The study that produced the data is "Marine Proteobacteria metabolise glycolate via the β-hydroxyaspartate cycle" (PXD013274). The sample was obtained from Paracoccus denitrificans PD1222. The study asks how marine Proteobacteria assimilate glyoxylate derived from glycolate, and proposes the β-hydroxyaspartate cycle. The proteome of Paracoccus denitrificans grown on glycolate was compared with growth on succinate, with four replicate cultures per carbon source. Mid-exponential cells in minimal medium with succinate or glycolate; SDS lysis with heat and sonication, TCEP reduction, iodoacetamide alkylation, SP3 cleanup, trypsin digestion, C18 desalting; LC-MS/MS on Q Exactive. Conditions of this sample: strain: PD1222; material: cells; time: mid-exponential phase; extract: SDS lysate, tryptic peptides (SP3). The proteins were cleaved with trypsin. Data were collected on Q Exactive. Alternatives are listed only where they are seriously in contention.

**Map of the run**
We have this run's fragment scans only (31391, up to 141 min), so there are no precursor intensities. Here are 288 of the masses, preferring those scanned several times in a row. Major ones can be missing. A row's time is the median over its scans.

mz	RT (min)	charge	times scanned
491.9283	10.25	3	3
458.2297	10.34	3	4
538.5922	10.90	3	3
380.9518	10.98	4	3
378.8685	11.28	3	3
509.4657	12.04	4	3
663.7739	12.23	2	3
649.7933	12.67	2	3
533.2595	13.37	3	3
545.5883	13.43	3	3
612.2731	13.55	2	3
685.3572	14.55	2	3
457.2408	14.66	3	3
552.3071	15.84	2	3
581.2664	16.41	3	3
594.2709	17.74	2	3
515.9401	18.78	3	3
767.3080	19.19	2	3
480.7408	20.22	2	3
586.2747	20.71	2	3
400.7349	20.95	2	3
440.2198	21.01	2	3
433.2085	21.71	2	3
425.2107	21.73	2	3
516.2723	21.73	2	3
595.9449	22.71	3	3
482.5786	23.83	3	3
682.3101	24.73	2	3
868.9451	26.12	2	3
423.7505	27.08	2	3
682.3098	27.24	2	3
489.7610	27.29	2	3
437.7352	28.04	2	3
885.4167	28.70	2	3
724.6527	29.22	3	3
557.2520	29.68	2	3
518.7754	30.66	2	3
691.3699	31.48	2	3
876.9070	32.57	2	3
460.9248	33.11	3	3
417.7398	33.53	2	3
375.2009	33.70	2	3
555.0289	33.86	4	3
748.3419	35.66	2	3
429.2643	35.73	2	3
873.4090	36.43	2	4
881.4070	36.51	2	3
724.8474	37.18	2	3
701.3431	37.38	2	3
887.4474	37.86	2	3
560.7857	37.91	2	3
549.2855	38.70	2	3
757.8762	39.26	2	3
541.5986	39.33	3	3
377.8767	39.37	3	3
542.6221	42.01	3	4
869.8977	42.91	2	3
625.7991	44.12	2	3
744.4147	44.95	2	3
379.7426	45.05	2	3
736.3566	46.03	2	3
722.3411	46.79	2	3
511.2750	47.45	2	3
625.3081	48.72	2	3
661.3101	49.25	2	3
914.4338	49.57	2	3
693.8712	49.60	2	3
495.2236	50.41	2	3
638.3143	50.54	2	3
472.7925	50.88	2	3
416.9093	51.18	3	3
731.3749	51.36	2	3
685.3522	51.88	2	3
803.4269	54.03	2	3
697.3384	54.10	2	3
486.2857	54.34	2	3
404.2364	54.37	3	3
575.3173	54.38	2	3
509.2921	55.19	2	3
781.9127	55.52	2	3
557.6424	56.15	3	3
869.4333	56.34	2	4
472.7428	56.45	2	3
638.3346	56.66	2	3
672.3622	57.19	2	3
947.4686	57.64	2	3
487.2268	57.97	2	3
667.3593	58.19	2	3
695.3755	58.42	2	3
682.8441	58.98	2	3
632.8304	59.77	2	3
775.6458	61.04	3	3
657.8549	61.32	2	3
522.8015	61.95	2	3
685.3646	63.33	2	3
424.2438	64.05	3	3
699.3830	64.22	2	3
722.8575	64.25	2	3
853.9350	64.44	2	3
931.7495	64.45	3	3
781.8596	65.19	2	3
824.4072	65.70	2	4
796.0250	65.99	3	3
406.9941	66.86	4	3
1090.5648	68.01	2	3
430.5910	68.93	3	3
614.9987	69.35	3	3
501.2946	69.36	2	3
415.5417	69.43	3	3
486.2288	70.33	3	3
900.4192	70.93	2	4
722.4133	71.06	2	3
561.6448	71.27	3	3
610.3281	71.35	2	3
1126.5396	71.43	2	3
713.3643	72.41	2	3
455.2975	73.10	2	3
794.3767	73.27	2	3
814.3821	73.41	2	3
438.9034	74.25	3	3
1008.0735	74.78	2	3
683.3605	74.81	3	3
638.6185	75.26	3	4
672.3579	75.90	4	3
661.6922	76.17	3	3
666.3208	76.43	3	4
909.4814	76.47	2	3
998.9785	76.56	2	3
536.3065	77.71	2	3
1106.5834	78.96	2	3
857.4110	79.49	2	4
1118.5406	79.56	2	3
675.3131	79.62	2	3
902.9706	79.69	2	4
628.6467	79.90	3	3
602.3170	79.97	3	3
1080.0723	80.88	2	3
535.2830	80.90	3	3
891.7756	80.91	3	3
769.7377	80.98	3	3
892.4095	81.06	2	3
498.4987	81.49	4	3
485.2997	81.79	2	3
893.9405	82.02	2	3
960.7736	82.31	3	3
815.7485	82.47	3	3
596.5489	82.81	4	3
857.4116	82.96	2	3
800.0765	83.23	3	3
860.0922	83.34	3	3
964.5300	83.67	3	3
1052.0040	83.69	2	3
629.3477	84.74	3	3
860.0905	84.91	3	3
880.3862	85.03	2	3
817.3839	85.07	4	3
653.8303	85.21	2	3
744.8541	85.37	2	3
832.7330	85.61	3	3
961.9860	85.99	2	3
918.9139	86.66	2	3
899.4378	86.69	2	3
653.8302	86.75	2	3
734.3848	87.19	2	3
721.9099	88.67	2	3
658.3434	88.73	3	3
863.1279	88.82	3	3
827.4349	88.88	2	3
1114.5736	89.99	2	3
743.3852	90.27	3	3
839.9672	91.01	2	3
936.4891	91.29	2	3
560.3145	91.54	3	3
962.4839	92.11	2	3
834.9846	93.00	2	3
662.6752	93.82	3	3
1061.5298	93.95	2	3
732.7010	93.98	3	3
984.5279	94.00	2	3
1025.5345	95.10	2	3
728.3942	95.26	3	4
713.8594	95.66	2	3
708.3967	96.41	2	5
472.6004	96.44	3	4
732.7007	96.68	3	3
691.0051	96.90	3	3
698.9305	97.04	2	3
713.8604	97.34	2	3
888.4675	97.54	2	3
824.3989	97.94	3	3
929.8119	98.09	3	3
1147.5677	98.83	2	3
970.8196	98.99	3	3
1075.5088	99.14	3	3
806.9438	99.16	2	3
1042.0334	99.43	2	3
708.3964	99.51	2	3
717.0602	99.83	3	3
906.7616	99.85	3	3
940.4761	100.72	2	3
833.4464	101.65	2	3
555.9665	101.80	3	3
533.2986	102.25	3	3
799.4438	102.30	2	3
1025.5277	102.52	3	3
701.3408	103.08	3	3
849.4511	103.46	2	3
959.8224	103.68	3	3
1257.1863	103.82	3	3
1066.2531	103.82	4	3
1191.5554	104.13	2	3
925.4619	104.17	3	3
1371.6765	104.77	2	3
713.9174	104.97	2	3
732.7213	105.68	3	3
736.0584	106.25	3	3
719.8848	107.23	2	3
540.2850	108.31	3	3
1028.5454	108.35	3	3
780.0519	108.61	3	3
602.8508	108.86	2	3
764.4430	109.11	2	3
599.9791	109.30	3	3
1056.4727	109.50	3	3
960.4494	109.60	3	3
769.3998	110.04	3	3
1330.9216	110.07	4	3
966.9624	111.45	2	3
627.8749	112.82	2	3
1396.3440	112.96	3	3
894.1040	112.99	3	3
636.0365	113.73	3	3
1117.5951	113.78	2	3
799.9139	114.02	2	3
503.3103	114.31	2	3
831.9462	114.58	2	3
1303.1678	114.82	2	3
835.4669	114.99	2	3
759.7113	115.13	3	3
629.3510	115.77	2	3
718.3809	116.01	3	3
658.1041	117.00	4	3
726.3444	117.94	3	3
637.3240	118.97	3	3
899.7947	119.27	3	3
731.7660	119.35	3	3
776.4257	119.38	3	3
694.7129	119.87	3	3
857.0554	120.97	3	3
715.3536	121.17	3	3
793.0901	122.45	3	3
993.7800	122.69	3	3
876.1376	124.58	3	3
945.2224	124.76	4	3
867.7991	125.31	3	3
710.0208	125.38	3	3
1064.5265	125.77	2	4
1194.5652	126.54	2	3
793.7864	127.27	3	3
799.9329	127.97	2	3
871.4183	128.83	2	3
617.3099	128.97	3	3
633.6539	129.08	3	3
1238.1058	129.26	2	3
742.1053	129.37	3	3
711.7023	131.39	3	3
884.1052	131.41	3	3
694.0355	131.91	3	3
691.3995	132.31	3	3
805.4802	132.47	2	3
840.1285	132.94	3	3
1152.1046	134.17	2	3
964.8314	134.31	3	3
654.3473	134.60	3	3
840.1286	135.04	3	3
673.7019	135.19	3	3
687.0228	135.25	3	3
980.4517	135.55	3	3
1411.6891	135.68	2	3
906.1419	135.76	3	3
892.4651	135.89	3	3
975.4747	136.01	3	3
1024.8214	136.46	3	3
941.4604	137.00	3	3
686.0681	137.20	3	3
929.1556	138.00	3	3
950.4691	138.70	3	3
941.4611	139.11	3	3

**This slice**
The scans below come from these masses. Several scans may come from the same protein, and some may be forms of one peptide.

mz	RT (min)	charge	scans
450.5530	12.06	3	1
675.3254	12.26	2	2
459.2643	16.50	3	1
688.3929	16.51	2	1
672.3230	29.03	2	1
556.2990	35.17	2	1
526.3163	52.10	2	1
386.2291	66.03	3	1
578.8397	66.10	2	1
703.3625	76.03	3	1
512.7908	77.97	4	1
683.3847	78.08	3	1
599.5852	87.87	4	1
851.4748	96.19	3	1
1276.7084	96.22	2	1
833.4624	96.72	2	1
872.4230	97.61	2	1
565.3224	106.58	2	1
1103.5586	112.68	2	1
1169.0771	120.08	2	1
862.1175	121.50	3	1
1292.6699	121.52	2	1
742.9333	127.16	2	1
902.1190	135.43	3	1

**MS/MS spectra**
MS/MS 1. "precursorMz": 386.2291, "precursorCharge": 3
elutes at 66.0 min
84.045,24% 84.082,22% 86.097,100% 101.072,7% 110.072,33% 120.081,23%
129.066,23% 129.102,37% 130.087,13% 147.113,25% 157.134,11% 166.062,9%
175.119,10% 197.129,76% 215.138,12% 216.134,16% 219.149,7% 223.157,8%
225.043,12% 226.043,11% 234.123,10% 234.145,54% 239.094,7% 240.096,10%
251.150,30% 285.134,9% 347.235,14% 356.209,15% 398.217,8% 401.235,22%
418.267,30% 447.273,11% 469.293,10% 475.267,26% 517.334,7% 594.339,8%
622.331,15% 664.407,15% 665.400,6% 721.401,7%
Peak labels: y1 147.113 | y2 234.145 | y4 418.267 | y5 517.334 | y6 664.407 | y7²⁺ 401.235 | y1-H2O 129.102 | y1-NH3 130.087 | y2-H2O 216.134 | b4-H2O 475.267 | b5-H2O 622.331 | b6-H2O 721.401 | a2 215.138 | internal LH-CO 223.157 | internal LH 251.150 | internal HF 285.134 | internal LHF 398.217 | Imm-E-H2O 84.045 | Imm-K-NH3 84.082 | Imm-L/I 86.097 | Imm-H 110.072 | Imm-F 120.081
Suggested sequence: EILHFVALSK
Reliability: confident
Protein: Dihydrodipicolinate synthase (Pden_4867, A1BBN3)

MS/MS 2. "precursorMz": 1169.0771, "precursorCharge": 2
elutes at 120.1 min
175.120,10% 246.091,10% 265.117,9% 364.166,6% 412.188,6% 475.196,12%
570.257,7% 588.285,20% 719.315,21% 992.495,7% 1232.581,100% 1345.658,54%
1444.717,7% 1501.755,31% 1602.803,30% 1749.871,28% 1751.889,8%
Peak labels: y1 175.120 | y6 719.315 | y11 1232.581 | y12 1345.658 | y14 1501.755 | y15 1602.803 | y16 1749.871 | b2 246.091 | b4 475.196 | b5 588.285 | b9 992.495
Suggested sequence: MNTQIFTGVIPALMTPC(+57.02)TADR
Reliability: confident
Protein: Dihydrodipicolinate synthase (Pden_4867, A1BBN3)

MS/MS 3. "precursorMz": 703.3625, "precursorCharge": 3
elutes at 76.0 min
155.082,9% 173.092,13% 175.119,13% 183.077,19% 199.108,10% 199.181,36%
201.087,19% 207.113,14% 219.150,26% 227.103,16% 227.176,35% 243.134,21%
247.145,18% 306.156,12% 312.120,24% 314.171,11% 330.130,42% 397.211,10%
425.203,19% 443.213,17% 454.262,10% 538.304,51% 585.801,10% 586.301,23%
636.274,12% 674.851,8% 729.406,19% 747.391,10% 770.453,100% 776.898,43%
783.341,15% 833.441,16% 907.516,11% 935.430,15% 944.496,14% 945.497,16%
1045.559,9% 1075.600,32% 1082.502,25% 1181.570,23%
Peak labels: y1 175.119 | y7 770.453 | y8 907.516 | y8²⁺ 454.262 | y10 1075.600 | y10²⁺ 538.304 | y13²⁺ 674.851 | y15²⁺ 776.898 | y16²⁺ 833.441 | b2 201.087 | b3 330.130 | b4 443.213 | y18-H2O²⁺ 945.497 | b2-H2O 183.077 | b3-H2O 312.120 | b4-H2O 425.203 | a2 173.092 | internal PG 155.082 | internal LL-CO 199.181 | internal LL 227.176 | internal EL 243.134 | internal PAH 306.156 | internal AEL 314.171
Suggested sequence: EAELLFGSADPAHPGVTLQR
Reliability: probable
Protein: Sulfate adenylyltransferase (Pden_2207, A1B455)

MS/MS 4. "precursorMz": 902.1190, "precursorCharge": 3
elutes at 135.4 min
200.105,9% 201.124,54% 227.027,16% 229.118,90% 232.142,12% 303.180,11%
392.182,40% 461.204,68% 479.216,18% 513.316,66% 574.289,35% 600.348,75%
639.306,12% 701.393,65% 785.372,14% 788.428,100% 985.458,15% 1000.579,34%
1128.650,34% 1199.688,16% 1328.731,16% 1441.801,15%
Peak labels: y2 232.142 | y3 303.180 | y5 513.316 | y6 600.348 | y7 701.393 | y8 788.428 | y10 1000.579 | y11 1128.650 | y12 1199.688 | y13 1328.731 | y14 1441.801 | b2 229.118 | b3 392.182 | b4 479.216 | b4-H2O 461.204 | b5-H2O 574.289 | a2 201.124 | internal AQ 200.105
Suggested sequence: DIYSIGDAEAEVIEAQVLSTSPIAGR
Reliability: probable

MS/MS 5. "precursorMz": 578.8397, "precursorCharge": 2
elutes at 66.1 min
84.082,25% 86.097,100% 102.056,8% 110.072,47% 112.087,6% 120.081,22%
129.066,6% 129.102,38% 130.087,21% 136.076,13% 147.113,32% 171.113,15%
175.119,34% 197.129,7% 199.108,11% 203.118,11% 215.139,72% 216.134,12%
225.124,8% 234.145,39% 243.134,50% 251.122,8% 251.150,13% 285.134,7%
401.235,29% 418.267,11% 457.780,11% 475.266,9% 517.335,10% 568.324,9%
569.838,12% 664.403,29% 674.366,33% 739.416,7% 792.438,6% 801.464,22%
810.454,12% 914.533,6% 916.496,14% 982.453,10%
The same neutral mass as scan 1, at another charge and at about the same time. Shared peaks include that scan's y1, y2, y4, y5, y6 and y7²⁺.
Peak labels: y1 147.113 | y2 234.145 | y4 418.267 | y5 517.335 | y6 664.403 | y7 801.464 | y7²⁺ 401.235 | y8²⁺ 457.780 | b2 243.134 | b6 739.416 | b7 810.454 | y1-H2O 129.102 | y1-NH3 130.087 | y2-H2O 216.134 | b2-H2O 225.124 | b4-H2O 475.266 | b7-H2O 792.438 | a1 102.056 | a2 215.139 | precursor-H2O²⁺ 569.838 | internal VA 171.113 | internal LH 251.150 | internal HF 285.134 | Imm-K-NH3 84.082 | Imm-L/I 86.097 | Imm-H 110.072 | Imm-F 120.081
Suggested sequence: EILHFVALSK
Reliability: confident
Protein: Dihydrodipicolinate synthase (Pden_4867, A1BBN3)

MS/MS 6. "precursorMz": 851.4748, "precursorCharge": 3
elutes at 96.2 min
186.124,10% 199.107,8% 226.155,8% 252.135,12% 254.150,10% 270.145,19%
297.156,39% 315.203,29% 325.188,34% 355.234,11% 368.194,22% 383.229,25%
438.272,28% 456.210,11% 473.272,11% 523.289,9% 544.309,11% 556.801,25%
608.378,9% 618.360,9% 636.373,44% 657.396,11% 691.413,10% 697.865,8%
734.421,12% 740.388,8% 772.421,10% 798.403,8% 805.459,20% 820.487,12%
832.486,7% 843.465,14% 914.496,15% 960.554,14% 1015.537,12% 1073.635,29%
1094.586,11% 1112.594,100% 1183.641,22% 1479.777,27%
Peak labels: y3 315.203 | y5 473.272 | y6 544.309 | y7 657.396 | y8 772.421 | y9 843.465 | y10 914.496 | y11 1015.537 | y12 1112.594 | y12²⁺ 556.801 | y13 1183.641 | y16 1479.777 | y16²⁺ 740.388 | b3 254.150 | b6 523.289 | b7 636.373 | b9 832.486 | b10 960.554 | b11 1073.635 | y12-H2O 1094.586 | b7-H2O 618.360 | a3 226.155 | a7 608.378 | internal PT 199.107 | internal PTA-H2O 252.135 | internal PTA 270.145 | internal PAQ 297.156 | internal PVQ 325.188 | internal PAQA 368.194 | internal PTAI 383.229 | internal IPVQ 438.272 | internal PTAAD 456.210
Suggested sequence: GPVPTAIPVQLPAQAPTAADIAGTPAK
Reliability: confident
Protein: Excalibur calcium-binding domain-containing protein (Pden_0577, A1AZJ5)

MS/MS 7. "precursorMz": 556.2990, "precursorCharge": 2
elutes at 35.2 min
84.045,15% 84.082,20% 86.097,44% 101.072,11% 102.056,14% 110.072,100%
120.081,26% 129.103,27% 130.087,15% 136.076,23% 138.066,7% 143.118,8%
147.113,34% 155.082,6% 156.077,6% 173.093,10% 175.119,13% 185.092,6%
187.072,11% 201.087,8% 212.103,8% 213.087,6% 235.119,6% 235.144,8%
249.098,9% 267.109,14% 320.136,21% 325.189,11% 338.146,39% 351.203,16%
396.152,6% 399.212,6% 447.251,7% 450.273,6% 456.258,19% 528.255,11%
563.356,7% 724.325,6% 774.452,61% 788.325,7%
Peak labels: y1 147.113 | y3 351.203 | y4 450.273 | y5 563.356 | y7 774.452 | y8²⁺ 456.258 | b2 201.087 | b3 338.146 | y1-H2O 129.103 | y1-NH3 130.087 | b3-H2O 320.136 | a2 173.093 | internal PN 212.103 | internal HP 235.119 | internal EH-H2O 249.098 | internal EH 267.109 | internal PNL 325.189 | Imm-E-H2O 84.045 | Imm-K-NH3 84.082 | Imm-L/I 86.097 | Imm-E 102.056 | Imm-H 110.072 | Imm-F 120.081
Suggested sequence: AEHPNLVGFK
Reliability: confident
Protein: Dihydrodipicolinate synthase (Pden_4867, A1BBN3)

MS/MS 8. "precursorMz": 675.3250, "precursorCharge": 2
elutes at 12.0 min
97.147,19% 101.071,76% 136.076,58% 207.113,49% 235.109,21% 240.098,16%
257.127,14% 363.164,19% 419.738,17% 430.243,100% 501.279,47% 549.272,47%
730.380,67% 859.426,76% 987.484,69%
Peak labels: y4 430.243 | y5 501.279 | y7 730.380 | y8 859.426 | y9 987.484 | b2 235.109 | b3 363.164 | y10-H2O²⁺ 549.272 | a2 207.113 | Imm-Q 101.071 | Imm-Y 136.076
Suggested sequence: YAQQETQAPGTR
Reliability: confident
Protein: Excalibur calcium-binding domain-containing protein (Pden_0577, A1AZJ5)

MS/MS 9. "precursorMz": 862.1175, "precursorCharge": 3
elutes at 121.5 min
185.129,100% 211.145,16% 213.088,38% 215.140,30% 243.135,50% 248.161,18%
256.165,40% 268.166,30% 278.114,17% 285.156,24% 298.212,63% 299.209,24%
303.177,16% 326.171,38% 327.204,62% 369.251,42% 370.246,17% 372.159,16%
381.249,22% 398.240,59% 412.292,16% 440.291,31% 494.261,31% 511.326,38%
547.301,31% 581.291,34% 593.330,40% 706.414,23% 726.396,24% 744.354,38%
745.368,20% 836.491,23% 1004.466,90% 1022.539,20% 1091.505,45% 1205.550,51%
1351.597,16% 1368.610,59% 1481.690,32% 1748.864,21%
Peak labels: y2 248.161 | y5 581.291 | y6 744.354 | y8 1004.466 | y9 1091.505 | y10 1205.550 | y11 1368.610 | y12 1481.690 | y15 1748.864 | b2 185.129 | b3 298.212 | b4 369.251 | b5 440.291 | b6 511.326 | b9 836.491 | y11-NH3 1351.597 | a5 412.292 | internal LP 211.145 | internal PD 213.088 | internal LAA 256.165 | internal PAV 268.166 | internal YN 278.114 | internal PDL 326.171 | internal LAAA 327.204 | internal LPAV 381.249 | internal PDLPA 494.261 | internal PDLPAV 593.330
Suggested sequence: AILAAAPDLPAVIYNSPYYGFETK
Reliability: confident
Protein: Dihydrodipicolinate synthase (Pden_4867, A1BBN3)

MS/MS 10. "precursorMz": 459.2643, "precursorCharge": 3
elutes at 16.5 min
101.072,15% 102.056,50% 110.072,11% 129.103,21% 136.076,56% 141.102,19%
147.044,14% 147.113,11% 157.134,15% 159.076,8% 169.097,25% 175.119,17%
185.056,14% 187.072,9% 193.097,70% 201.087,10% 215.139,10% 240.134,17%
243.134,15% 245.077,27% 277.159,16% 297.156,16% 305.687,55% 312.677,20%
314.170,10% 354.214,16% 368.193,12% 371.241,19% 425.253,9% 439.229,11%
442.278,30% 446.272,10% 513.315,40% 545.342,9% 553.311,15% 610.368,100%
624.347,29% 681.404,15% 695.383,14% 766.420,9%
Peak labels: y1 175.119 | y3 371.241 | y4 442.278 | y5 513.315 | y6 610.368 | y6²⁺ 305.687 | y7 681.404 | b3 354.214 | b4 425.253 | b5 553.311 | b5²⁺ 277.159 | b6 624.347 | b6²⁺ 312.677 | b7 695.383 | b8 766.420 | b2-NH3 240.134 | b3-NH3²⁺ 169.097 | internal QPA 297.156 | internal PAQA 368.193 | internal PAQAA 439.229 | Imm-Q 101.072
Suggested sequence: KQPAQAAAPAAPVR
Reliability: confident
Protein: Excalibur calcium-binding domain-containing protein (Pden_0577, A1AZJ5)

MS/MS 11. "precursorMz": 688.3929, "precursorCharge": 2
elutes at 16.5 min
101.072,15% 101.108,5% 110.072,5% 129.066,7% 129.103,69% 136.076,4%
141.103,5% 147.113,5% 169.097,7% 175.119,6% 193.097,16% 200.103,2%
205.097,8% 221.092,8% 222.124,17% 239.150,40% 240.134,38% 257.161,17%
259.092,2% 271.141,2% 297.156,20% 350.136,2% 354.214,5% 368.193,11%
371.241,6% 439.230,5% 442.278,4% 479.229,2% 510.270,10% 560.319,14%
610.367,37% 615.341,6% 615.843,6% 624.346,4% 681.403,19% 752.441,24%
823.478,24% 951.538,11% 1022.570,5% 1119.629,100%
Same neutral mass as scan 10, in a different charge state and at about the same time. Recurring here: that scan's b3, b6, y1, y3, y4, y6 and y7.
Peak labels: y1 175.119 | y3 371.241 | y4 442.278 | y6 610.367 | y7 681.403 | y8 752.441 | y9 823.478 | y10 951.538 | y11 1022.570 | y12 1119.629 | y12²⁺ 560.319 | b2 257.161 | b3 354.214 | b6 624.346 | b2-H2O 239.150 | b2-NH3 240.134 | a1 101.108 | internal PA-CO 141.103 | internal PA 169.097 | internal AQ 200.103 | internal AQA 271.141 | internal QPA 297.156 | internal PAQA 368.193 | internal PAQAA 439.230 | internal PAQAAA 510.270 | Imm-Q 101.072
Suggested sequence: KQPAQAAAPAAPVR
Reliability: confident
Protein: Excalibur calcium-binding domain-containing protein (Pden_0577, A1AZJ5)

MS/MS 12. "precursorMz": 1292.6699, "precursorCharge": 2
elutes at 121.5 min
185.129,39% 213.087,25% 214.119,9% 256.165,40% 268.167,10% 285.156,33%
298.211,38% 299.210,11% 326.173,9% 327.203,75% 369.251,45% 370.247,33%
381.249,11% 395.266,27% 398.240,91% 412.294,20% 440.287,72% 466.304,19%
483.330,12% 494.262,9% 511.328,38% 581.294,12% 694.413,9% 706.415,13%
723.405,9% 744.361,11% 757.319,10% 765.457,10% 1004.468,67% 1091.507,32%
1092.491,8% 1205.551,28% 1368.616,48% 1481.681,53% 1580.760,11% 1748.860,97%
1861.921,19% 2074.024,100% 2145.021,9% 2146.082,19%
The same neutral mass as scan 9, at another charge and at about the same time. Recurring here: that scan's y5, y6, y8, y9, y10, y11, y12 and y15.
Peak labels: y5 581.294 | y6 744.361 | y8 1004.468 | y9 1091.507 | y10 1205.551 | y11 1368.616 | y12 1481.681 | y13 1580.760 | y15 1748.860 | y16 1861.921 | y18 2074.024 | b2 185.129 | b3 298.211 | b4 369.251 | b5 440.287 | b6 511.328 | b8 723.405 | a5 412.294 | a6 483.330 | internal PD 213.087 | internal AAA 214.119 | internal LAA 256.165 | internal PAV 268.167 | internal PDL 326.173 | internal LAAA 327.203 | internal LPAV 381.249 | internal PDLPA 494.262 | internal PYYGFE 757.319
Suggested sequence: AILAAAPDLPAVIYNSPYYGFETK
Reliability: confident
Protein: Dihydrodipicolinate synthase (Pden_4867, A1BBN3)

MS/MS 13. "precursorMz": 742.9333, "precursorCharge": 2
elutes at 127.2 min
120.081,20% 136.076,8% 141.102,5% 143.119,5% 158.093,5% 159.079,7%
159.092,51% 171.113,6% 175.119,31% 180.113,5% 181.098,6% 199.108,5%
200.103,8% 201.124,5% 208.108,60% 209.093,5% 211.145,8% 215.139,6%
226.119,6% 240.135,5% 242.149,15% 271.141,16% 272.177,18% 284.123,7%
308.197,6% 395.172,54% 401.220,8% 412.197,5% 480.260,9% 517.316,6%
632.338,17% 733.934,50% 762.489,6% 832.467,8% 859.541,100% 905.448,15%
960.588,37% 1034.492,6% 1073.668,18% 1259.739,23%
Peak labels: y1 175.119 | y6 762.489 | y7 859.541 | y8 960.588 | y9 1073.668 | y10 1259.739 | b2 226.119 | b3 412.197 | y1-NH3 158.093 | b2-H2O 208.108 | b2-NH3 209.093 | b3-NH3 395.172 | precursor-H2O²⁺ 733.934 | internal TP-CO 171.113 | internal TP-H2O 181.098 | internal TP 199.108 | internal LT 215.139 | internal WLT 401.220 | Imm-F 120.081 | Imm-W 159.092
Suggested sequence: QPWLTPTFILLR
Reliability: confident
Protein: SoxS (Pden_2430, A1B4S3)
Probable second peptide in the scan: AAGALPPLYPGALEC(+57.02)LDALASR [z=3] - b3 200.103 | b4 271.141 | y6 632.338 | y8 905.448 | y9 1034.492

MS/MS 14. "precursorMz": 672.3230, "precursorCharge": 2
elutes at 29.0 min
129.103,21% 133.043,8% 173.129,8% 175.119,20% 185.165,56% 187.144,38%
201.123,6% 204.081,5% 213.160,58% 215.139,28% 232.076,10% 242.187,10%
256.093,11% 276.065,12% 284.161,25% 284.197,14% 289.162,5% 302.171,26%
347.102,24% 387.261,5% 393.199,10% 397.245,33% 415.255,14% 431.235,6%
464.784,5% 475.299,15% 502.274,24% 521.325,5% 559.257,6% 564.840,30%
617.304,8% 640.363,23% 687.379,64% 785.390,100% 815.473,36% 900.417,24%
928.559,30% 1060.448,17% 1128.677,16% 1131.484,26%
Peak labels: y1 175.119 | y3 289.162 | y5 431.235 | y6 502.274 | y7 617.304 | y9 785.390 | y9²⁺ 393.199 | y10 900.417 | y11 1060.448 | y12 1131.484 | b2 213.160 | b3 284.197 | b5 559.257 | a2 185.165 | internal AC(+57.02)-CO 204.081 | internal AC(+57.02) 232.076 | internal C(+57.02)D 276.065 | internal AC(+57.02)D 347.102 | Imm-C(cam) 133.043
Suggested sequence: VLAC(+57.02)DPADAAAGGR
Reliability: confident
Protein: Sulfate adenylyltransferase (Pden_2207, A1B455)
Probable second peptide in the scan: TLSIIKPDATKR [z=2] - b2 215.139 | b3 302.171 | b4 415.255 | y4 475.299 | y6 687.379 | y7 815.473 | y8 928.559 | y10 1128.677

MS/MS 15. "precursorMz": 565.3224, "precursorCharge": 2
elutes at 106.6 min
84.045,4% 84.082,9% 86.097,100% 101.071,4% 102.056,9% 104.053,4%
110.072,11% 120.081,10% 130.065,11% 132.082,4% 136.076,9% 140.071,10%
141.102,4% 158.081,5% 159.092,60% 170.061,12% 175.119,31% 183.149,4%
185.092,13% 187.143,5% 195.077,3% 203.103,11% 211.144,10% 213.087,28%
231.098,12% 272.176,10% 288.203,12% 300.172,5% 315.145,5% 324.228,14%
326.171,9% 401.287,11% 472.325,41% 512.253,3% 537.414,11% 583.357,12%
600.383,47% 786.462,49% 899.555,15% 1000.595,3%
Peak labels: y1 175.119 | y2 288.203 | y3 401.287 | y4 472.325 | y5 600.383 | y6 786.462 | y7 899.555 | y8 1000.595 | b2 231.098 | y5-NH3 583.357 | b2-H2O 213.087 | b3-H2O 326.171 | b4-H2O 512.253 | a1 102.056 | a2 203.103 | internal LW-CO 272.176 | internal LW 300.172 | internal WQ 315.145 | Imm-E-H2O 84.045 | Imm-L/I 86.097 | Imm-Q 101.071 | Imm-W 159.092
Suggested sequence: ETLWQALIR
Reliability: confident
Protein: Sulfate adenylyltransferase (Pden_2207, A1B455)

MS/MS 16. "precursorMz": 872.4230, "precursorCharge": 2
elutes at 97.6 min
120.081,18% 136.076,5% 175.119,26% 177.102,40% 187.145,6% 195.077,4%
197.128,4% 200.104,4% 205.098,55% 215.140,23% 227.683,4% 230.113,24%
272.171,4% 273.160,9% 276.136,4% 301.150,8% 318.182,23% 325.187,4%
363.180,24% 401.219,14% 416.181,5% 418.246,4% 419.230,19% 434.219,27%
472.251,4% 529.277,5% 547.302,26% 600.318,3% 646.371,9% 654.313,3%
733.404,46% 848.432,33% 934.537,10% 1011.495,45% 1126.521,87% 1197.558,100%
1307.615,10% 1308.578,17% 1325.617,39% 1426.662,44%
Peak labels: y1 175.119 | y3 363.180 | y4 434.219 | y5 547.302 | y6 646.371 | y7 733.404 | y8 848.432 | y9 1011.495 | y10 1126.521 | y12 1325.617 | y13 1426.662 | b2 205.098 | b3 318.182 | b4 419.230 | y12-H2O 1307.615 | y12-NH3 1308.578 | y12-H2O²⁺ 654.313 | b4-H2O 401.219 | b5-H2O 529.277 | b6-H2O 600.318 | a2 177.102 | internal LT-CO 187.145 | internal LT-H2O 197.128 | internal QA 200.104 | internal LT 215.140 | internal TQ 230.113 | internal TQA 301.150 | internal TQAD 416.181 | Imm-F 120.081 | Imm-Y 136.076
Suggested sequence: GFLTQADYDSVLAGMR
Reliability: confident
Protein: Sulfate adenylyltransferase (Pden_2207, A1B455)

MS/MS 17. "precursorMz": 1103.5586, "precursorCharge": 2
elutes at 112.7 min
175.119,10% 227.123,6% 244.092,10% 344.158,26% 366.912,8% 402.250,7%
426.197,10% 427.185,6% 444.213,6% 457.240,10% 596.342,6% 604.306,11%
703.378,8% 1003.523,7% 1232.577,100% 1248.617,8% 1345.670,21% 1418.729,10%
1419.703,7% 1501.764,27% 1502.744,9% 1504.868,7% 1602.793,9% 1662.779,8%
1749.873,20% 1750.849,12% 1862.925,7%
Against scan 2, this peptide measures about 131.04 Da lighter. Recurring here: that scan's y1, y11, y12, y14, y15 and y16. Moved by the same mass: scan 2's b4 to 344.158 (b3 here), b5 to 457.240 (b4 here).
Peak labels: y1 175.119 | y11 1232.577 | y12 1345.670 | y14 1501.764 | y15 1602.793 | y16 1749.873 | y17 1862.925 | b3 344.158 | b4 457.240 | b5 604.306 | y4-H2O 444.213
Suggested sequence: NTQIFTGVIPALMTPC(+57.02)TADR
Reliability: probable
Protein: Dihydrodipicolinate synthase (Pden_4867, A1BBN3)

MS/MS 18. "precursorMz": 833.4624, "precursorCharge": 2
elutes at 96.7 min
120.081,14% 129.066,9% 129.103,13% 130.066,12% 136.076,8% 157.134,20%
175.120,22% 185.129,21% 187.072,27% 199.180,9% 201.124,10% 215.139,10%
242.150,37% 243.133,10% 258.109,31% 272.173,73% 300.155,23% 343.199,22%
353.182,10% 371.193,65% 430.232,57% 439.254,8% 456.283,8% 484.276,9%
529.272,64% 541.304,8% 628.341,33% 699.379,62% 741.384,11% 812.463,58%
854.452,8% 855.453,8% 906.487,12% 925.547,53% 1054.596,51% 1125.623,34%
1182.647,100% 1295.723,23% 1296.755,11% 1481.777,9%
Peak labels: y1 175.120 | y2 272.173 | y5 529.272 | y6 628.341 | y7 699.379 | y8 812.463 | y9 925.547 | y10 1054.596 | y11 1125.623 | y12 1182.647 | y13 1295.723 | y15 1481.777 | b2 185.129 | b3 242.150 | b4 371.193 | b5 484.276 | b6 541.304 | b8 741.384 | b9 854.452 | b4-H2O 353.182 | a2 157.134 | a4 343.199 | a5 456.283 | internal AG 129.066 | internal GE 187.072 | internal EL-CO 215.139 | internal EL 243.133 | internal AGE 258.109 | internal GEL 300.155 | b9 isotope 855.453
Suggested sequence: LAGELGAELLAVGAEPR
Reliability: confident
Protein: Sulfate adenylyltransferase (Pden_2207, A1B455)

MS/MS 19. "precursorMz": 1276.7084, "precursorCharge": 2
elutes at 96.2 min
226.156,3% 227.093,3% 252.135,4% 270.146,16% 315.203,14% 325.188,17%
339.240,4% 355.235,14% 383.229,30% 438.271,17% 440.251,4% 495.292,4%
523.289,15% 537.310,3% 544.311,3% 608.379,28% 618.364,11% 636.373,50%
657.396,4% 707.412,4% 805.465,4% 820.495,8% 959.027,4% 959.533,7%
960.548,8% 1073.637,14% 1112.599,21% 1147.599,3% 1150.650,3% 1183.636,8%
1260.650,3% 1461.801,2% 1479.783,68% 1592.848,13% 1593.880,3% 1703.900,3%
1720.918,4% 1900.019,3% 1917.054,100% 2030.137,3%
Same neutral mass as scan 6, in a different charge state and at about the same time. Recurring here: that scan's b10, b11, y3, y6, y7, y12, y13 and y16.
Peak labels: y3 315.203 | y6 544.311 | y7 657.396 | y12 1112.599 | y13 1183.636 | y16 1479.783 | y17 1592.848 | y18 1720.918 | y20 1917.054 | y20²⁺ 959.027 | y21 2030.137 | b6 523.289 | b7 636.373 | b10 960.548 | b11 1073.637 | y18-NH3 1703.900 | y20-NH3 1900.019 | b7-H2O 618.364 | a3 226.156 | a6 495.292 | a7 608.379 | internal PTA-H2O 252.135 | internal PTA 270.146 | internal PVQ 325.188 | internal PTAI 383.229 | internal IPVQ 438.271 | y20²⁺ isotope 959.533
Suggested sequence: GPVPTAIPVQLPAQAPTAADIAGTPAK
Reliability: probable
Protein: Excalibur calcium-binding domain-containing protein (Pden_0577, A1AZJ5)

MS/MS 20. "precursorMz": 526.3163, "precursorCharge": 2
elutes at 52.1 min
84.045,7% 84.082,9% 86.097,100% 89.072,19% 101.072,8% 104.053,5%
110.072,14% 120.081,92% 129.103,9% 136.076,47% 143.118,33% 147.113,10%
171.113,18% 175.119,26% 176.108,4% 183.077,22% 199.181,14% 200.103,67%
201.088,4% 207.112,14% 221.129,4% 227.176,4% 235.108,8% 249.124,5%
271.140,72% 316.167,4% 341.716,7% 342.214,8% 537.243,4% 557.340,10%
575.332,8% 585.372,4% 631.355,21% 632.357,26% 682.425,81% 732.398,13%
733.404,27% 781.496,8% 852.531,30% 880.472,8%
Peak labels: y1 175.119 | y5 585.372 | y6 682.425 | y6²⁺ 341.716 | y7 781.496 | y8 852.531 | b2 200.103 | b3 271.140 | b2-NH3 183.077 | internal AV-CO 143.118 | internal AV 171.113 | internal LL-CO 199.181 | internal LL 227.176 | Imm-Q-NH3 84.045 | Imm-L/I 86.097 | Imm-Q 101.072
Suggested sequence: AQAVPPSLLR
Reliability: confident
Protein: Excalibur calcium-binding domain-containing protein (Pden_0577, A1AZJ5)

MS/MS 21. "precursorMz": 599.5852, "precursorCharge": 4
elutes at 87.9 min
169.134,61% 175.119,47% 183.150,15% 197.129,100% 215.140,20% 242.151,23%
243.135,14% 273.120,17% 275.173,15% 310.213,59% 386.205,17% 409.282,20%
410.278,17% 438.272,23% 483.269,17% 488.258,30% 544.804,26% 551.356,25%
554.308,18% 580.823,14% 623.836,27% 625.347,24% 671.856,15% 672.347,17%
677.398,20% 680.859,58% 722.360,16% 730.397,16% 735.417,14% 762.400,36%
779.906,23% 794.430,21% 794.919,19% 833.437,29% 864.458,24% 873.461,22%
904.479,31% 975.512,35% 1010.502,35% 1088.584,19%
Peak labels: y2 275.173 | y4 483.269 | y5 554.308 | y6 625.347 | y7 762.400 | y8 833.437 | y9 904.479 | y10 975.512 | y10²⁺ 488.258 | y11 1088.584 | y11²⁺ 544.804 | y13²⁺ 623.836 | y14²⁺ 680.859 | y15²⁺ 730.397 | y17²⁺ 794.430 | y19²⁺ 873.461 | b3 242.151 | b5 438.272 | b6 551.356 | y14-H2O²⁺ 671.856 | y14-NH3²⁺ 672.347 | y19-H2O²⁺ 864.458 | a5 410.278 | internal PV-CO 169.134 | internal PV 197.129 | internal NSA 273.120 | internal LPV 310.213 | internal NSAL 386.205 | internal PVIV 409.282
Suggested sequence: AGLPVIVGTGAVNSALAAAHAAHAQK
Reliability: confident
Protein: Dihydrodipicolinate synthase (Pden_4867, A1BBN3)

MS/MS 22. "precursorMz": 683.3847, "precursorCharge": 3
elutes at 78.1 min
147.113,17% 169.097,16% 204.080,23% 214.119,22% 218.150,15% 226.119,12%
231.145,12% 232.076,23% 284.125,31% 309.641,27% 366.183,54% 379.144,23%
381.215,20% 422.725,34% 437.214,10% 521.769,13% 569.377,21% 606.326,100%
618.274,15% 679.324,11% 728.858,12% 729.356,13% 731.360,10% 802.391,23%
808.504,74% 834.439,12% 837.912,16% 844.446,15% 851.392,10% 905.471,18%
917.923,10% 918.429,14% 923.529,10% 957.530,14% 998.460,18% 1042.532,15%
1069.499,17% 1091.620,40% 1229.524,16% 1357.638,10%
Peak labels: y5 569.377 | y8 808.504 | y9 923.529 | y11 1091.620 | b6 618.274 | b6²⁺ 309.641 | b7 731.360 | b7²⁺ 366.183 | b8 844.446 | b8²⁺ 422.725 | b9 957.530 | internal PAD 284.125
Suggested sequence: NHGATHLLLPADPAAPALLR
Reliability: probable
Protein: Sulfate adenylyltransferase (Pden_2207, A1B455)
Probable second peptide in the scan: GGVC(+57.02)AFVDAEHALDPQYAK [z=3] - y1 147.113 | b3 214.119 | y2 218.150 | y3 381.215 | y5 606.326 | y7 834.439 | y8 905.471 | y9 1042.532 | y12 1357.638

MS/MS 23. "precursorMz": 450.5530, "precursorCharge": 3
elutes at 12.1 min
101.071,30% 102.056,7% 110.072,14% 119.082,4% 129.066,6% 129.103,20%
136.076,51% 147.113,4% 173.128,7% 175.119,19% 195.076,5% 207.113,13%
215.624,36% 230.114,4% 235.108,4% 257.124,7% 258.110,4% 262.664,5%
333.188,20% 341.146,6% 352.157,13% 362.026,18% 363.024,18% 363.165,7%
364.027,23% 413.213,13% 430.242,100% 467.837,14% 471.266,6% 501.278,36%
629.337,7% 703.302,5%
Same neutral mass as scan 8, at another charge and at about the same time. The peaks in common include scan 8's b2, b3, y4 and y5.
Peak labels: y1 175.119 | y3 333.188 | y4 430.242 | y4²⁺ 215.624 | y5 501.278 | y6 629.337 | b2 235.108 | b3 363.165 | y4-NH3 413.213 | b6-H2O 703.302 | a2 207.113 | internal TQ 230.114 | internal QQ 257.124 | internal QE 258.110 | Imm-Q 101.071 | Imm-E 102.056 | Imm-Y 136.076
Suggested sequence: YAQQETQAPGTR
Reliability: confident
Protein: Excalibur calcium-binding domain-containing protein (Pden_0577, A1AZJ5)

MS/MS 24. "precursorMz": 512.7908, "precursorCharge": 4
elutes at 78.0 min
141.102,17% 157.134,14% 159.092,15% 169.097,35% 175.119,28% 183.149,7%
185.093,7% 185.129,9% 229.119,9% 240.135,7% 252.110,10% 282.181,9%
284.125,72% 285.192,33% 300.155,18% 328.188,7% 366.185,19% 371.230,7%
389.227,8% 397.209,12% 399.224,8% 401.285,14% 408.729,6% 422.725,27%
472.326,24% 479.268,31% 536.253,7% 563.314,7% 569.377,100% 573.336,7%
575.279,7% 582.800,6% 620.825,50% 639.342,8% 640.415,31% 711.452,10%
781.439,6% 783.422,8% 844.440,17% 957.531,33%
The same neutral mass as scan 22, at another charge and at about the same time. The peaks in common include that scan's b7²⁺, b8, b8²⁺, b9 and y5.
Peak labels: y1 175.119 | y3 401.285 | y4 472.326 | y5 569.377 | y5²⁺ 285.192 | y6 640.415 | y7 711.452 | b2 252.110 | b7²⁺ 366.185 | b8 844.440 | b8²⁺ 422.725 | b9 957.531 | b9²⁺ 479.268 | b11²⁺ 563.314 | b12²⁺ 620.825 | internal PA-CO 141.102 | internal AL-CO 157.134 | internal PA 169.097 | internal AL 185.129 | internal PAA 240.135 | internal LPA 282.181 | internal PAD 284.125 | internal LPAD 397.209
Suggested sequence: NHGATHLLLPADPAAPALLR
Reliability: confident
Protein: Sulfate adenylyltransferase (Pden_2207, A1B455)

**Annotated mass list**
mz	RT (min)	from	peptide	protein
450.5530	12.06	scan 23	YAQQETQAPGTR	Excalibur calcium-binding domain-containing protein (A1AZJ5)
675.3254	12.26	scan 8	YAQQETQAPGTR	Excalibur calcium-binding domain-containing protein (A1AZJ5)
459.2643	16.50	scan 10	KQPAQAAAPAAPVR	Excalibur calcium-binding domain-containing protein (A1AZJ5)
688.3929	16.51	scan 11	KQPAQAAAPAAPVR	Excalibur calcium-binding domain-containing protein (A1AZJ5)
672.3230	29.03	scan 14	VLAC(+57.02)DPADAAAGGR	Sulfate adenylyltransferase (A1B455)
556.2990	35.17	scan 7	AEHPNLVGFK	Dihydrodipicolinate synthase (A1BBN3)
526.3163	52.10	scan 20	AQAVPPSLLR	Excalibur calcium-binding domain-containing protein (A1AZJ5)
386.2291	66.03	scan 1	EILHFVALSK	Dihydrodipicolinate synthase (A1BBN3)
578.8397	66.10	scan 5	EILHFVALSK	Dihydrodipicolinate synthase (A1BBN3)
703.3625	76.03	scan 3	EAELLFGSADPAHPGVTLQR	Sulfate adenylyltransferase (A1B455)
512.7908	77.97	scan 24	NHGATHLLLPADPAAPALLR	Sulfate adenylyltransferase (A1B455)
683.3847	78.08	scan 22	NHGATHLLLPADPAAPALLR	Sulfate adenylyltransferase (A1B455)
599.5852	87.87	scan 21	AGLPVIVGTGAVNSALAAAHAAHAQK	Dihydrodipicolinate synthase (A1BBN3)
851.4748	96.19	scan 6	GPVPTAIPVQLPAQAPTAADIAGTPAK	Excalibur calcium-binding domain-containing protein (A1AZJ5)
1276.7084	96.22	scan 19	GPVPTAIPVQLPAQAPTAADIAGTPAK	Excalibur calcium-binding domain-containing protein (A1AZJ5)
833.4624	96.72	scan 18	LAGELGAELLAVGAEPR	Sulfate adenylyltransferase (A1B455)
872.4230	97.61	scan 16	GFLTQADYDSVLAGMR	Sulfate adenylyltransferase (A1B455)
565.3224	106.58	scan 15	ETLWQALIR	Sulfate adenylyltransferase (A1B455)
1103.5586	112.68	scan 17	NTQIFTGVIPALMTPC(+57.02)TADR	Dihydrodipicolinate synthase (A1BBN3)
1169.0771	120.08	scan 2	MNTQIFTGVIPALMTPC(+57.02)TADR	Dihydrodipicolinate synthase (A1BBN3)
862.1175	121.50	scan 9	AILAAAPDLPAVIYNSPYYGFETK	Dihydrodipicolinate synthase (A1BBN3)
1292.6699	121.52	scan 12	AILAAAPDLPAVIYNSPYYGFETK	Dihydrodipicolinate synthase (A1BBN3)
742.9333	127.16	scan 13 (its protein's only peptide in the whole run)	QPWLTPTFILLR	SoxS (A1B4S3) (rests on one peptide)
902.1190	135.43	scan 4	DIYSIGDAEAEVIEAQVLSTSPIAGR	-

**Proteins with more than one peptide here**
- Scans 1, 2, 5, 7, 9, 12, 17 and 21: 6 peptides of Dihydrodipicolinate synthase (Pden_4867, A1BBN3). These scans cover residues 1-21, 70-95, 123-146, 155-164 and 219-228 of its 320 residues.
- Scans 3, 14, 15, 16, 18, 22 and 24: 6 peptides of Sulfate adenylyltransferase (Pden_2207, A1B455). These scans cover residues 58-73, 128-147, 186-216, 222-230 and 232-251 of its 270 residues.
- Scans 6, 8, 10, 11, 19, 20 and 23: 4 peptides of Excalibur calcium-binding domain-containing protein (Pden_0577, A1AZJ5). These scans cover residues 49-111 of its 174 residues.